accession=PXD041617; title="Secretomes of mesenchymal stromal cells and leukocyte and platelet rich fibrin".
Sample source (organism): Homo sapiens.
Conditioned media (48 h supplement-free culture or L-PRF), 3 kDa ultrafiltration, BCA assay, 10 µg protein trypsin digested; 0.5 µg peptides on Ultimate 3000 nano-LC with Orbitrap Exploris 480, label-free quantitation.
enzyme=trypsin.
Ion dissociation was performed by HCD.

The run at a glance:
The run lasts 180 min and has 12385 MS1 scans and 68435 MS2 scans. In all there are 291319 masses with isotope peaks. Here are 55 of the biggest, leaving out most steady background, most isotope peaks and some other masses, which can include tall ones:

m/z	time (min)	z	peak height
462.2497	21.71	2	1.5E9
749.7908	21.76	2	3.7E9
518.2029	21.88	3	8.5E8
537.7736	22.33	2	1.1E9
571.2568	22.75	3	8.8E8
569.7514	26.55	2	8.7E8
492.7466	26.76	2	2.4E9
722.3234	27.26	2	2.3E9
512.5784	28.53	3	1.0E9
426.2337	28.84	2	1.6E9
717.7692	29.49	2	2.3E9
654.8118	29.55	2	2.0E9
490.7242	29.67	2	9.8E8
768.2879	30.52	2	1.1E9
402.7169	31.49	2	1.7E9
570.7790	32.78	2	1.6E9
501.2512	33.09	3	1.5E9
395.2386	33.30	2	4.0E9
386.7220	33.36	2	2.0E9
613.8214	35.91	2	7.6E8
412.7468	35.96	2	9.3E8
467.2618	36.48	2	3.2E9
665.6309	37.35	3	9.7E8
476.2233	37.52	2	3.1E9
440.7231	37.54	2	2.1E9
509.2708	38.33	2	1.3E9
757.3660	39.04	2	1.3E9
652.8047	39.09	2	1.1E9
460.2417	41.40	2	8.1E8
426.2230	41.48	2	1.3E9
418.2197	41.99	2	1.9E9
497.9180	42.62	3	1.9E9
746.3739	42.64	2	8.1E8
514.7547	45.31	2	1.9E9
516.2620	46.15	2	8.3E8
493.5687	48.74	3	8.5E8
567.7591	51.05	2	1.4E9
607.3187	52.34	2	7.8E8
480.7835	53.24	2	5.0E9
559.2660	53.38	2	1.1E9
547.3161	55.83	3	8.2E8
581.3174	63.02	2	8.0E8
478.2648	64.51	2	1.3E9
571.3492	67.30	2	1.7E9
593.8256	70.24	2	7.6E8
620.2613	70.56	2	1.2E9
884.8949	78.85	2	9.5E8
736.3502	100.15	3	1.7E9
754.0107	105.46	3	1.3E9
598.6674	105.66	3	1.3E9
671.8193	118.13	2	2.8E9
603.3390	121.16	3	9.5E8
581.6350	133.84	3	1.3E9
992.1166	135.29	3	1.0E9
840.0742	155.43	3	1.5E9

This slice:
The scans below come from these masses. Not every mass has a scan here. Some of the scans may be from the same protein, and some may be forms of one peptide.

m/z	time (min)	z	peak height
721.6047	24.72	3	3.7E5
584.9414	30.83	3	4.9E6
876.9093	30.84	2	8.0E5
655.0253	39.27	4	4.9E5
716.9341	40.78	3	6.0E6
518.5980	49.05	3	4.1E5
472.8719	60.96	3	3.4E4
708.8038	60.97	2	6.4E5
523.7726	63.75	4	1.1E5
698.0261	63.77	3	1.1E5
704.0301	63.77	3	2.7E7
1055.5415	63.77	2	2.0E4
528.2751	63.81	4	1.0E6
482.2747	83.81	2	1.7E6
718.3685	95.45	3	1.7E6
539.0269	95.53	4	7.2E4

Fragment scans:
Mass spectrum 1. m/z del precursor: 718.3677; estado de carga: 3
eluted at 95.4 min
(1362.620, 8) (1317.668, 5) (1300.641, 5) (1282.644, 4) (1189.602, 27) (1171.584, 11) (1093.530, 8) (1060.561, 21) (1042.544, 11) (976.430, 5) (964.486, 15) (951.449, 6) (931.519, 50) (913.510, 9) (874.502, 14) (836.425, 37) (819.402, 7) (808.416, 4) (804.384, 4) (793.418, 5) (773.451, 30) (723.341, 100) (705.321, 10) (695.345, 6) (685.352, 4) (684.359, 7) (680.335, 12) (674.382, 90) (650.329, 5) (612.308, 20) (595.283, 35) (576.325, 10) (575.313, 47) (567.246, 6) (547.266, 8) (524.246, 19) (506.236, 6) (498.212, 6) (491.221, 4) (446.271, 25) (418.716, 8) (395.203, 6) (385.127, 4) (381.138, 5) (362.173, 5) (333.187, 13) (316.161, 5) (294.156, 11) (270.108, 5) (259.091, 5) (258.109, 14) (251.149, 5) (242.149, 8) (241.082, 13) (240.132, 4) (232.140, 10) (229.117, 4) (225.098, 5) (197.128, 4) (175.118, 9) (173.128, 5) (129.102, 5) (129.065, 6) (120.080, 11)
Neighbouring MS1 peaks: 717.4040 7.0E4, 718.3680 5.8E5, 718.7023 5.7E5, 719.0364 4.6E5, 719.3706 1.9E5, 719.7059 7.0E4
What each peak is:
y1 +R: 175.118
y2 +G: 232.140
y3 +T: 333.187
y4 +L: 446.271
y5 +E: 575.313
y6 +V: 674.382
y7 +V: 773.451
y8 +T: 874.502
y9 +G: 931.519
y10 +E: 1060.561
y11 +E: 1189.602
y12 +Q: 1317.668
b2 +[+43.0058]-LH: 294.156
b3 +T: 395.203
b4 +E: 524.246
b5 +A: 595.283
b6 +Q: 723.341
b6 2+: 362.173
b7 +I: 836.425
b7 2+: 418.716
b8 +Q: 964.486
b9 +E: 1093.530
b9 2+: 547.266
y3-NH3: 316.161
y9-H2O: 913.510
y10-H2O: 1042.544
y11-H2O: 1171.584
y12-NH3: 1300.641
y12-H2O 2+: 650.329
b4-H2O: 506.236
b7-NH3: 819.402
b12-H2O: 1362.620
a1: 129.102
a6: 695.345
int(VE): 229.117
int(EE-H2O): 241.082
int(QI): 242.149
int(QE): 258.109
int(EE): 259.091
Potential peptides:
1) [+43.0058]-LHTEAQIQEEGTVVELTGR (prob. 0.90)
From: Alpha-2-macroglobulin (A2M, P01023)

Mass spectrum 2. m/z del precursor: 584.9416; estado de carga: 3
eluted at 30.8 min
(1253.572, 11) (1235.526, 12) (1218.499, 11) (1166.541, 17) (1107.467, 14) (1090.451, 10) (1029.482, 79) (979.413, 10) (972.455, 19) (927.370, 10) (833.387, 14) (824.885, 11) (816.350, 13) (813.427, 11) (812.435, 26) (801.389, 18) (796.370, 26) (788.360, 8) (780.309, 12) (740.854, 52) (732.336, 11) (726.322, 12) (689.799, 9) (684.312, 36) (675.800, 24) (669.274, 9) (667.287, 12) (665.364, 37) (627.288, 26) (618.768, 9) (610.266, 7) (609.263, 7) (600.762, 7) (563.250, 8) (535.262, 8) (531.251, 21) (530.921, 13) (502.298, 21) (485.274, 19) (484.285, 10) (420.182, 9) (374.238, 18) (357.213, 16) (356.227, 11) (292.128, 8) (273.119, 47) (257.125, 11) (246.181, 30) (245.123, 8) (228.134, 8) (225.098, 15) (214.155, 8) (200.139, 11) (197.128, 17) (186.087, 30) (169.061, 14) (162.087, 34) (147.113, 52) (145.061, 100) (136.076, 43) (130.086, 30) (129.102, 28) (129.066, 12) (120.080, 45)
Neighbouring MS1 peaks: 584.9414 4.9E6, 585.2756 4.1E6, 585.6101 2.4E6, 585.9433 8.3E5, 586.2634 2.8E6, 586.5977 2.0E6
What each peak is:
y1 +K: 147.113
y2 +V: 246.181
y3 +Q: 374.238
y4 +Q: 502.298
y5 +Y: 665.364
y6 +F: 812.435
y7 +C[+57.0215]: 972.455
y8 +G: 1029.482
y9 +H: 1166.541
y10 +S: 1253.572
y10 2+: 627.288
y11 2+ +N: 684.312
y12 2+ +L: 740.854
y14 2+ +GQ: 833.387
b2 +SG: 145.061
b3 +Q: 273.119
y1-H2O: 129.102
y1-NH3: 130.086
y3-H2O: 356.227
y3-NH3: 357.213
y4-H2O: 484.285
y4-NH3: 485.274
y11-NH3 2+: 675.800
y12-NH3 2+: 732.336
y13-NH3 2+: 796.370
y14-NH3 2+: 824.885
a3: 245.123
int(GQ): 186.087
int(LN-CO): 200.139
int(SH): 225.098
int(LN): 228.134
int(QQ): 257.125
int(YQ): 292.128
Imm-F: 120.080
Imm-Y: 136.076
Potential peptides:
1) SGQLNSHGC[+57.0215]FYQQVK (prob. 0.99)
From: Alpha-2-macroglobulin (A2M, P01023)

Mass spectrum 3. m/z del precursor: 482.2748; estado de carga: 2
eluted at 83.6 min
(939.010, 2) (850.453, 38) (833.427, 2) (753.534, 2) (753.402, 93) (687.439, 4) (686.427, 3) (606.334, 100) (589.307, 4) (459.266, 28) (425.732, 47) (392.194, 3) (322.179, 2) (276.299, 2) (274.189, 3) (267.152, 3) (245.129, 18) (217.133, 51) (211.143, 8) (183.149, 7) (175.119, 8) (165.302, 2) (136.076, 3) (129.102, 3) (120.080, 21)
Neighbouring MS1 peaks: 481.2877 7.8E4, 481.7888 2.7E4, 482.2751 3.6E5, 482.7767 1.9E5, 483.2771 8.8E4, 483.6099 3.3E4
What each peak is:
y1 +R: 175.119
y2 +V: 274.189
y4 +GQ: 459.266
y5 +F: 606.334
y6 +F: 753.402
y7 +P: 850.453
y7 2+: 425.732
b2 +IP: 211.143
y5-NH3: 589.307
y7-NH3: 833.427
a2: 183.149
int(PF-CO): 217.133
int(PF): 245.129
int(PFF): 392.194
Imm-F: 120.080
Potential peptides:
1) IPFFGQVR (prob. 0.99)
From: Alpha-2-macroglobulin (A2M, P01023)

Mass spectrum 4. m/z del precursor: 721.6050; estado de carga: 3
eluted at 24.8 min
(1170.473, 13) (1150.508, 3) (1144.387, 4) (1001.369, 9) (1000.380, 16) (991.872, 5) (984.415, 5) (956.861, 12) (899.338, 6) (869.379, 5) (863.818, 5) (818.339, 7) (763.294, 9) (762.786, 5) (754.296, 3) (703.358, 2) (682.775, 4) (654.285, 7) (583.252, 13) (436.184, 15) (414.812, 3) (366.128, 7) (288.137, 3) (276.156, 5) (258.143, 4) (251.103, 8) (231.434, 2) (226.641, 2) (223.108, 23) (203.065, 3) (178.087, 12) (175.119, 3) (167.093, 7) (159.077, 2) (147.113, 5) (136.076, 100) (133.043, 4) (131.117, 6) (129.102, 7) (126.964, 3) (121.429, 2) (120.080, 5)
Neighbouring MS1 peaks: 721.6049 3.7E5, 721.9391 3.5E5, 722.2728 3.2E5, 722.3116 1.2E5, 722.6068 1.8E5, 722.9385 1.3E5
What each peak is:
y1 +K: 147.113
y2 +E: 276.156
y3 +C[+57.0215]: 436.184
y4 +F: 583.252
y5 +A: 654.285
y7 +SQ: 869.379
y8 +D: 984.415
y10 +GE: 1170.473
y11 2+ +H[+57.0215]: 682.775
y12 2+ +C[+57.0215]: 762.786
y14 2+ +SD: 863.818
y15 2+ +A: 899.338
y16 2+ +D: 956.861
y17 2+ +S: 1000.380
b2 +YS: 251.103
b3 +D: 366.128
y1-H2O: 129.102
y2-H2O: 258.143
y12-NH3 2+: 754.296
y17-NH3 2+: 991.872
a2: 223.108
int(AS): 159.077
int(SD): 203.065
Imm-F: 120.080
Imm-C(cam): 133.043
Imm-Y: 136.076
y12 2+ M+1: 763.294
Potential peptides:
1) YSDASDC[+57.0215]H[+57.0215]GEDSQAFC[+57.0215]EK (prob. 0.70)
2) something else (prob. 0.30)
From: Alpha-2-macroglobulin (A2M, P01023), if the peptide is right

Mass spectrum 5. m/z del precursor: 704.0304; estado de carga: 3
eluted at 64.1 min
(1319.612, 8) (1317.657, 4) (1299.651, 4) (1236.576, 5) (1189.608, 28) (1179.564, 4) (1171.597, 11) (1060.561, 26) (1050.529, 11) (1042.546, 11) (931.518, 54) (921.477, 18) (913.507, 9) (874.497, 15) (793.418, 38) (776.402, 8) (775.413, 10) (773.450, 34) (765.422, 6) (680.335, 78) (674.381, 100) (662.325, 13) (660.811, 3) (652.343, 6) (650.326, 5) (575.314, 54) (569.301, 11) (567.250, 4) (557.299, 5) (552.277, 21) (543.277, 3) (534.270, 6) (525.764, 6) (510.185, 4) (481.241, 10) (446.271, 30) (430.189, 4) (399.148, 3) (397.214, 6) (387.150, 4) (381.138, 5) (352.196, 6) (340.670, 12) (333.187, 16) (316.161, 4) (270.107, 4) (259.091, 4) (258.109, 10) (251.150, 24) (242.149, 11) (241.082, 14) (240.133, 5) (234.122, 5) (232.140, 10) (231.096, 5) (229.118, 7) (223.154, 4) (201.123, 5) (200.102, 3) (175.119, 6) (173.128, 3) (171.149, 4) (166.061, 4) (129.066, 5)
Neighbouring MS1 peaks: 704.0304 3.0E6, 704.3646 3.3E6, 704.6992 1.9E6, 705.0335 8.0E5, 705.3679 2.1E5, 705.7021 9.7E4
Against scan 1, this peptide measures about 43.01 Da lighter. Recurring here: that scan's y5, y6, y7, y8, y9, y10, y11 and y12. Shifted by that mass: scan 1's b2 to 251.150, b3 to 352.196, b4 to 481.241, b5 to 552.277, b6 to 680.335.
What each peak is:
y1 +R: 175.119
y2 +G: 232.140
y3 +T: 333.187
y4 +L: 446.271
y5 +E: 575.314
y6 +V: 674.381
y7 +V: 773.450
y8 +T: 874.497
y9 +G: 931.518
y10 +E: 1060.561
y11 +E: 1189.608
y12 +Q: 1317.657
b2 +LH: 251.150
b3 +T: 352.196
b4 +E: 481.241
b5 +A: 552.277
b6 +Q: 680.335
b6 2+: 340.670
b7 +I: 793.418
b7 2+: 397.214
b8 +Q: 921.477
b9 +E: 1050.529
b9 2+: 525.764
b10 +E: 1179.564
b11 +G: 1236.576
y3-NH3: 316.161
y5-H2O: 557.299
y9-H2O: 913.507
y10-H2O: 1042.546
y11-H2O: 1171.597
y12-H2O: 1299.651
y12-H2O 2+: 650.326
b5-H2O: 534.270
b6-H2O: 662.325
b7-H2O: 775.413
b12-H2O: 1319.612
b12-NH3 2+: 660.811
a2: 223.154
a6: 652.343
a7: 765.422
int(TV-CO): 173.128
int(AQ): 200.102
int(TV): 201.123
int(VE): 229.118
int(TE): 231.096
int(EE-H2O): 241.082
int(QI): 242.149
int(QE): 258.109
int(EE): 259.091
int(QEE): 387.150
Potential peptides:
1) LHTEAQIQEEGTVVELTGR (prob. 0.99)
From: Alpha-2-macroglobulin (A2M, P01023)

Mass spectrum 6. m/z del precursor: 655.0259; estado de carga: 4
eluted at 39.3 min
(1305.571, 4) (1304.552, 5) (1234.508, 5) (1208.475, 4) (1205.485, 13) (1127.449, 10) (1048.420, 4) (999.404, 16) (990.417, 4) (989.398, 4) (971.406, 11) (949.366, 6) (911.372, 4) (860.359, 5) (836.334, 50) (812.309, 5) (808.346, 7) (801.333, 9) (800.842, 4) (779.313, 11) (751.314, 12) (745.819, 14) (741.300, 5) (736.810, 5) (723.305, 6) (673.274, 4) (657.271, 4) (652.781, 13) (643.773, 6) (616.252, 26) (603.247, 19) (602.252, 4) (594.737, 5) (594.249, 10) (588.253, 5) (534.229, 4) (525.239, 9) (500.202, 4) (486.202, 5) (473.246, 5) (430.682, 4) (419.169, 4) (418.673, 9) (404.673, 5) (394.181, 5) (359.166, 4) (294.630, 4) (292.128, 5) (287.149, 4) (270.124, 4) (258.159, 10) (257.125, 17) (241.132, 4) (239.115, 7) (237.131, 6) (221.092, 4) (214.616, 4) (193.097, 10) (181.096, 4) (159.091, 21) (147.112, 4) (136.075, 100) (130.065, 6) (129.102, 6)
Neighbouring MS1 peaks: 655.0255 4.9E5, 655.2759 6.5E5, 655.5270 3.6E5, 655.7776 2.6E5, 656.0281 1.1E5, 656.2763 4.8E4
What each peak is:
y2 +HT: 257.125
y3 +H: 394.181
y6 +EEA: 723.305
y7 +H: 860.359
y7 2+: 430.682
y8 +E: 989.398
y10 +SE: 1205.485
y10 2+: 603.247
y11 +V: 1304.552
y11 2+: 652.781
y12 2+ +W: 745.819
b3 +DRS: 359.166
b5 +PC[+57.0215]: 616.252
b6 +Y: 779.313
b7 +G: 836.334
b7 2+: 418.673
b8 +Y: 999.404
b8 2+: 500.202
b9 +Q: 1127.449
b10 2+ +W: 657.271
y2-H2O: 239.115
y8-H2O: 971.406
y8-H2O 2+: 486.202
y10-H2O 2+: 594.249
y11-H2O 2+: 643.773
y12-H2O 2+: 736.810
y13-H2O 2+: 800.842
y13-NH3 2+: 801.333
y15-NH3 2+: 911.372
a5: 588.253
a6: 751.314
int(YG-CO): 193.097
int(YG): 221.092
int(YQ): 292.128
Imm-Y: 136.075
Imm-W: 159.091
Potential peptides:
1) DRSPC[+57.0215]YGYQWVSEEHEEAHHT (prob. 0.99)
From: Alpha-2-macroglobulin (A2M, P01023)

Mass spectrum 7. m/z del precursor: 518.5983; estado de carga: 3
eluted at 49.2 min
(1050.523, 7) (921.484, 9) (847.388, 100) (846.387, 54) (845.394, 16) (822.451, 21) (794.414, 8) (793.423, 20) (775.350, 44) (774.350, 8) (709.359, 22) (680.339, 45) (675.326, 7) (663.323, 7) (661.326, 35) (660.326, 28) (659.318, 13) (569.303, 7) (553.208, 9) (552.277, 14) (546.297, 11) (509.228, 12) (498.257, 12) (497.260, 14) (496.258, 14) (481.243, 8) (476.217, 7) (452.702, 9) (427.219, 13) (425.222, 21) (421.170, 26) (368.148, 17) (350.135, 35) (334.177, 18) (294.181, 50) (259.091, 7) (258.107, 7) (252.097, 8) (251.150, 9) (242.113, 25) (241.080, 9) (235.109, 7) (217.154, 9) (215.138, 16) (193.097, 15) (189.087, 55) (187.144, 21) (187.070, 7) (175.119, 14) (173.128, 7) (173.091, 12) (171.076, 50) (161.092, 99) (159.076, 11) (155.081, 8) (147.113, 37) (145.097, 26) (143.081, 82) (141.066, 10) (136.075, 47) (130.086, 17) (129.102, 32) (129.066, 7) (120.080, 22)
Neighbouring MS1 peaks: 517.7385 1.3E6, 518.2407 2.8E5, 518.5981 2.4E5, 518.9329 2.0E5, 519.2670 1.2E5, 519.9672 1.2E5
Compared with scan 5, this peptide measures about 556.30 Da lighter. The peaks in common include scan 5's b2, b4, b5, b6, b7, b8 and b9. Shifted by that mass: that scan's y7 to 217.154 (y2 here).
What each peak is:
y2 +VV: 217.154
b2 +LH: 251.150
b4 +TE: 481.243
b5 +A: 552.277
b6 +Q: 680.339
b7 +I: 793.423
b8 +Q: 921.484
b9 +E: 1050.523
b6-NH3: 663.323
b12-H2O 2+: 660.326
Potential peptides:
1) LHTEAQIQEEGTVV (prob. 0.90)
From: Alpha-2-macroglobulin (A2M, P01023)

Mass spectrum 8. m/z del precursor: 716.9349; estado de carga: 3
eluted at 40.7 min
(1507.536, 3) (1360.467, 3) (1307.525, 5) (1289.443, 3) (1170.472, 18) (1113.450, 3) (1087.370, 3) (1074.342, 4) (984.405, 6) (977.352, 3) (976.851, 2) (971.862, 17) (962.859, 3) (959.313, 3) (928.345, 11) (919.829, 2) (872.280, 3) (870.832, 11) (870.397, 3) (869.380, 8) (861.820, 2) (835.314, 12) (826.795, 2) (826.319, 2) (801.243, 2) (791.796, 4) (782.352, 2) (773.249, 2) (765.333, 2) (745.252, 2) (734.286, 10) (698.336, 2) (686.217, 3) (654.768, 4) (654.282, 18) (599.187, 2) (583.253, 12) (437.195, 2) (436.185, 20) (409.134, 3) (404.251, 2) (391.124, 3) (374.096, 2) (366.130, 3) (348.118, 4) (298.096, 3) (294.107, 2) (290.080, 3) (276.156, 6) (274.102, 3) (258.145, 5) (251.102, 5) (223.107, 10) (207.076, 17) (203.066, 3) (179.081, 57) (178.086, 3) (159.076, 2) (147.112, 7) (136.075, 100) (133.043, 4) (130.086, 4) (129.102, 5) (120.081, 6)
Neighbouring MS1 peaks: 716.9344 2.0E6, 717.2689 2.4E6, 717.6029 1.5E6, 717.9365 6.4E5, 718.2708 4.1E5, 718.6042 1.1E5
What each peak is:
y1 +K: 147.112
y2 +E: 276.156
y3 +C[+57.0215]: 436.185
y4 +F: 583.253
y6 +QA: 782.352
y7 +S: 869.380
y8 +D: 984.405
y9 +E: 1113.450
y10 +G: 1170.472
y11 +H: 1307.525
y12 2+ +C[+57.0215]: 734.286
y13 2+ +D: 791.796
y14 2+ +S: 835.314
y15 2+ +A: 870.832
y16 2+ +D: 928.345
y17 2+ +S: 971.862
b1 +[+43.0058]-Y: 207.076
b2 +S: 294.107
b3 +D: 409.134
y1-H2O: 129.102
y1-NH3: 130.086
y2-H2O: 258.145
y14-NH3 2+: 826.795
y15-H2O 2+: 861.820
y16-NH3 2+: 919.829
y17-H2O 2+: 962.859
b3-H2O: 391.124
a1: 179.081
int(AS): 159.076
int(SD): 203.066
int(SDA): 274.102
int(C[+57.0215]E): 290.080
int(C[+57.0215]H): 298.096
Imm-F: 120.081
Imm-C(cam): 133.043
Imm-Y: 136.075
Potential peptides:
1) [+43.0058]-YSDASDC[+57.0215]HGEDSQAFC[+57.0215]EK (prob. 0.80)
2) something else (prob. 0.20)
From: Alpha-2-macroglobulin (A2M, P01023), if the peptide is right

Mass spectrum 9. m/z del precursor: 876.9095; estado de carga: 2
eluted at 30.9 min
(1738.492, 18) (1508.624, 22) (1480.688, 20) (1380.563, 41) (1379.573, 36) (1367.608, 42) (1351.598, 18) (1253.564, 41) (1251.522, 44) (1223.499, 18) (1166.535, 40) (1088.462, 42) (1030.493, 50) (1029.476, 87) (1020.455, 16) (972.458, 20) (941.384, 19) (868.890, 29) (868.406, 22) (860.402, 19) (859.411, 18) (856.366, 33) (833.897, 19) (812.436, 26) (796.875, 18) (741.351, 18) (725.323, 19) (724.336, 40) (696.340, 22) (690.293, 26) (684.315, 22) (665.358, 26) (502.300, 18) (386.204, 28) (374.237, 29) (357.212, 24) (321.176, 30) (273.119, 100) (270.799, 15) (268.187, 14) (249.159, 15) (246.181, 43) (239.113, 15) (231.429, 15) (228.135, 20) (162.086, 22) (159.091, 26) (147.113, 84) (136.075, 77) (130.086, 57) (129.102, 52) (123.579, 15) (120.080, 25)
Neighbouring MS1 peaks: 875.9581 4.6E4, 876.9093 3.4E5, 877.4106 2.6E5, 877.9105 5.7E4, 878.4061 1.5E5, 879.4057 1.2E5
Same neutral mass as scan 2, in a different charge state and at about the same time. Recurring here: scan 2's y4, y5, y6, y7, y8, y9, y10 and y11 2+.
What each peak is:
y1 +K: 147.113
y2 +V: 246.181
y3 +Q: 374.237
y4 +Q: 502.300
y5 +Y: 665.358
y6 +F: 812.436
y7 +C[+57.0215]: 972.458
y8 +G: 1029.476
y9 +H: 1166.535
y10 +S: 1253.564
y11 +N: 1367.608
y11 2+: 684.315
y12 +L: 1480.688
b3 +SGQ: 273.119
b4 +L: 386.204
b7 +NSH: 724.336
b9 +GC[+57.0215]: 941.384
b10 +F: 1088.462
b11 +Y: 1251.522
b12 +Q: 1379.573
b12 2+: 690.293
y1-H2O: 129.102
y1-NH3: 130.086
y3-NH3: 357.212
a7: 696.340
precursor-NH3 2+: 868.406
int(LN): 228.135
Imm-F: 120.080
Imm-Y: 136.075
Potential peptides:
1) SGQLNSHGC[+57.0215]FYQQVK (prob. 0.99)
From: Alpha-2-macroglobulin (A2M, P01023)

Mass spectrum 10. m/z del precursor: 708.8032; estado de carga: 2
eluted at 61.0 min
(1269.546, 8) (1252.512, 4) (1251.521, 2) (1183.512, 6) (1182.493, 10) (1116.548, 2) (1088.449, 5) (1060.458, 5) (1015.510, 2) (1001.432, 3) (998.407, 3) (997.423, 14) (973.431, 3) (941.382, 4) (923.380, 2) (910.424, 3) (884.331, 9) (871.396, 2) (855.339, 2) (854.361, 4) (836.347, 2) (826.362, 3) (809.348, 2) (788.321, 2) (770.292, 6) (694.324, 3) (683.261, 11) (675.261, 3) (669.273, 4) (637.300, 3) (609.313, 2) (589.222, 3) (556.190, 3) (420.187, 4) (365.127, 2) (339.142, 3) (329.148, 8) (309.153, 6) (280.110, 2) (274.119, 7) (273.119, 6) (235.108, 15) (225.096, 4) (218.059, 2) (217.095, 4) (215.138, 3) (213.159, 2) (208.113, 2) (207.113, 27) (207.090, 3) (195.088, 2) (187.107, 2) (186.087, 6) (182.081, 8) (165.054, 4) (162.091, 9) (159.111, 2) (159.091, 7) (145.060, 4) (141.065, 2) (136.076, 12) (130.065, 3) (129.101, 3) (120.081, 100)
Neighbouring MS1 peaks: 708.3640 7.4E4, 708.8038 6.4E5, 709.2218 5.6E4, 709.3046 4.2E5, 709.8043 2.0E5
What each peak is:
y1 +Y: 182.081
y2 +F: 329.148
y5 +HGC[+57.0215]: 683.261
y6 +S: 770.292
y7 +N: 884.331
y8 +L: 997.423
y10 +GQ: 1182.493
y11 +S: 1269.546
b2 +FS: 235.108
b4 +GQ: 420.187
b8: 871.396
b10 +GC[+57.0215]: 1088.449
y11-H2O: 1251.521
y11-NH3: 1252.512
b2-H2O: 217.095
b3-H2O: 274.119
b9-H2O: 910.424
a2: 207.113
a10: 1060.458
int(SG): 145.060
int(GQ): 186.087
int(HG): 195.088
int(GC[+57.0215]): 218.059
int(SH): 225.096
int(SGQ): 273.119
int(NSH): 339.142
int(GC[+57.0215]F): 365.127
Imm-F: 120.081
Imm-Y: 136.076
Potential peptides:
1) FSGQLNSHGC[+57.0215]FY (prob. 0.99)
From: Alpha-2-macroglobulin (A2M, P01023)

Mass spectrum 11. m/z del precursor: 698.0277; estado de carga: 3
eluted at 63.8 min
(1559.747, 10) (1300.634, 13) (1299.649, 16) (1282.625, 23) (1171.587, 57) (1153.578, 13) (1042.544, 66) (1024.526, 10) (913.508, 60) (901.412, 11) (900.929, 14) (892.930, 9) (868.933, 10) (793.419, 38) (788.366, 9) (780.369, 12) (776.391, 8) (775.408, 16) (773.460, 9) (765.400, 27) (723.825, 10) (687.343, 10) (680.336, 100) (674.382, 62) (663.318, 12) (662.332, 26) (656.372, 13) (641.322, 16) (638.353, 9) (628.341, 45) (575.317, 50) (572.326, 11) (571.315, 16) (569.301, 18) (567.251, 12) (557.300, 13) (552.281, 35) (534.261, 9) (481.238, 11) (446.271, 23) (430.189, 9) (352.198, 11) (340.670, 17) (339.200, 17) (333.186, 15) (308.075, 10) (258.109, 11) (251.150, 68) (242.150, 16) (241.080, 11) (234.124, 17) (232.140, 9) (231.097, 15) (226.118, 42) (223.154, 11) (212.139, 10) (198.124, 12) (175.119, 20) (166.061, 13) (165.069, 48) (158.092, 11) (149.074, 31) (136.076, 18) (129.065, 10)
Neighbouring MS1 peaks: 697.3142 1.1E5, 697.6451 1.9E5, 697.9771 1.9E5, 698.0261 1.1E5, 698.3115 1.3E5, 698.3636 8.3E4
Against scan 5, the neutral mass is about 18.01 Da lighter. The peaks in common include scan 5's b7, y1, y2, y3, y4, y5, y6 and y7. Shifted by that mass: that scan's y9 to 913.508, y10 to 1042.544, y11 to 1171.587, y12 to 1299.649.
What each peak is:
y1 +R: 175.119
y2 +G: 232.140
y3 +T: 333.186
y4 +L: 446.271
y5 +E: 575.317
y6 +V: 674.382
y7 +V: 773.460
y9 +GT[-18.0106]: 913.508
y10 +E: 1042.544
y11 +E: 1171.587
y12 +Q: 1299.649
b2 +LH: 251.150
b3 +T: 352.198
b4 +E: 481.238
b5 +A: 552.281
b6 +Q: 680.336
b6 2+: 340.670
b7 +I: 793.419
y1-NH3: 158.092
y5-H2O: 557.300
y6-H2O: 656.372
y10-H2O: 1024.526
y11-H2O: 1153.578
y12-NH3: 1282.625
y12-H2O 2+: 641.322
b5-H2O: 534.261
b6-H2O: 662.332
b6-NH3: 663.318
b7-H2O: 775.408
b7-NH3: 776.391
a2: 223.154
int(TE): 231.097
int(QI): 242.150
int(QE): 258.109
int(GT[-18.0106]VV): 339.200
int(TEAQ): 430.189
Potential peptides:
1) LHTEAQIQEEGT[-18.0106]VVELTGR (prob. 0.85)
2) something else (prob. 0.15)
From: Alpha-2-macroglobulin (A2M, P01023)

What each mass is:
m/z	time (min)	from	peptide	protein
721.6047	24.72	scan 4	YSDASDC[+57.0215]H[+57.0215]GEDSQAFC[+57.0215]EK (uncertain)	A2M, if the peptide is right
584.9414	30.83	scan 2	SGQLNSHGC[+57.0215]FYQQVK	A2M
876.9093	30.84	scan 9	SGQLNSHGC[+57.0215]FYQQVK	A2M
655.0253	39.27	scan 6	DRSPC[+57.0215]YGYQWVSEEHEEAHHT	A2M
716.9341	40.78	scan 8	[+43.0058]-YSDASDC[+57.0215]HGEDSQAFC[+57.0215]EK (uncertain)	A2M, if the peptide is right
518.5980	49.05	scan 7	LHTEAQIQEEGTVV	A2M
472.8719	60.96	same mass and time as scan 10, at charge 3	FSGQLNSHGC[+57.0215]FY	A2M
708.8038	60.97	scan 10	FSGQLNSHGC[+57.0215]FY	A2M
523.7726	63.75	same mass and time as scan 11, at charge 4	LHTEAQIQEEGT[-18.0106]VVELTGR	A2M
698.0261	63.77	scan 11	LHTEAQIQEEGT[-18.0106]VVELTGR	A2M
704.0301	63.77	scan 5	LHTEAQIQEEGTVVELTGR	A2M
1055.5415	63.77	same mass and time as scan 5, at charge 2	LHTEAQIQEEGTVVELTGR	A2M
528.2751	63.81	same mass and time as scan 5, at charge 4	LHTEAQIQEEGTVVELTGR	A2M
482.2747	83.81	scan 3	IPFFGQVR	A2M
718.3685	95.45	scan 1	[+43.0058]-LHTEAQIQEEGTVVELTGR	A2M
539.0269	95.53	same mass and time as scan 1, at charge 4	[+43.0058]-LHTEAQIQEEGTVVELTGR	A2M

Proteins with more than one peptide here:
- Scans 1, 2, 3, 5, 6, 7, 9, 10 and 11: 6 peptides of Alpha-2-macroglobulin (A2M, P01023). These scans cover residues 290-305, 320-338, 363-370 and 427-447 of its 1474 residues. Scans 4 and 8 may belong here too.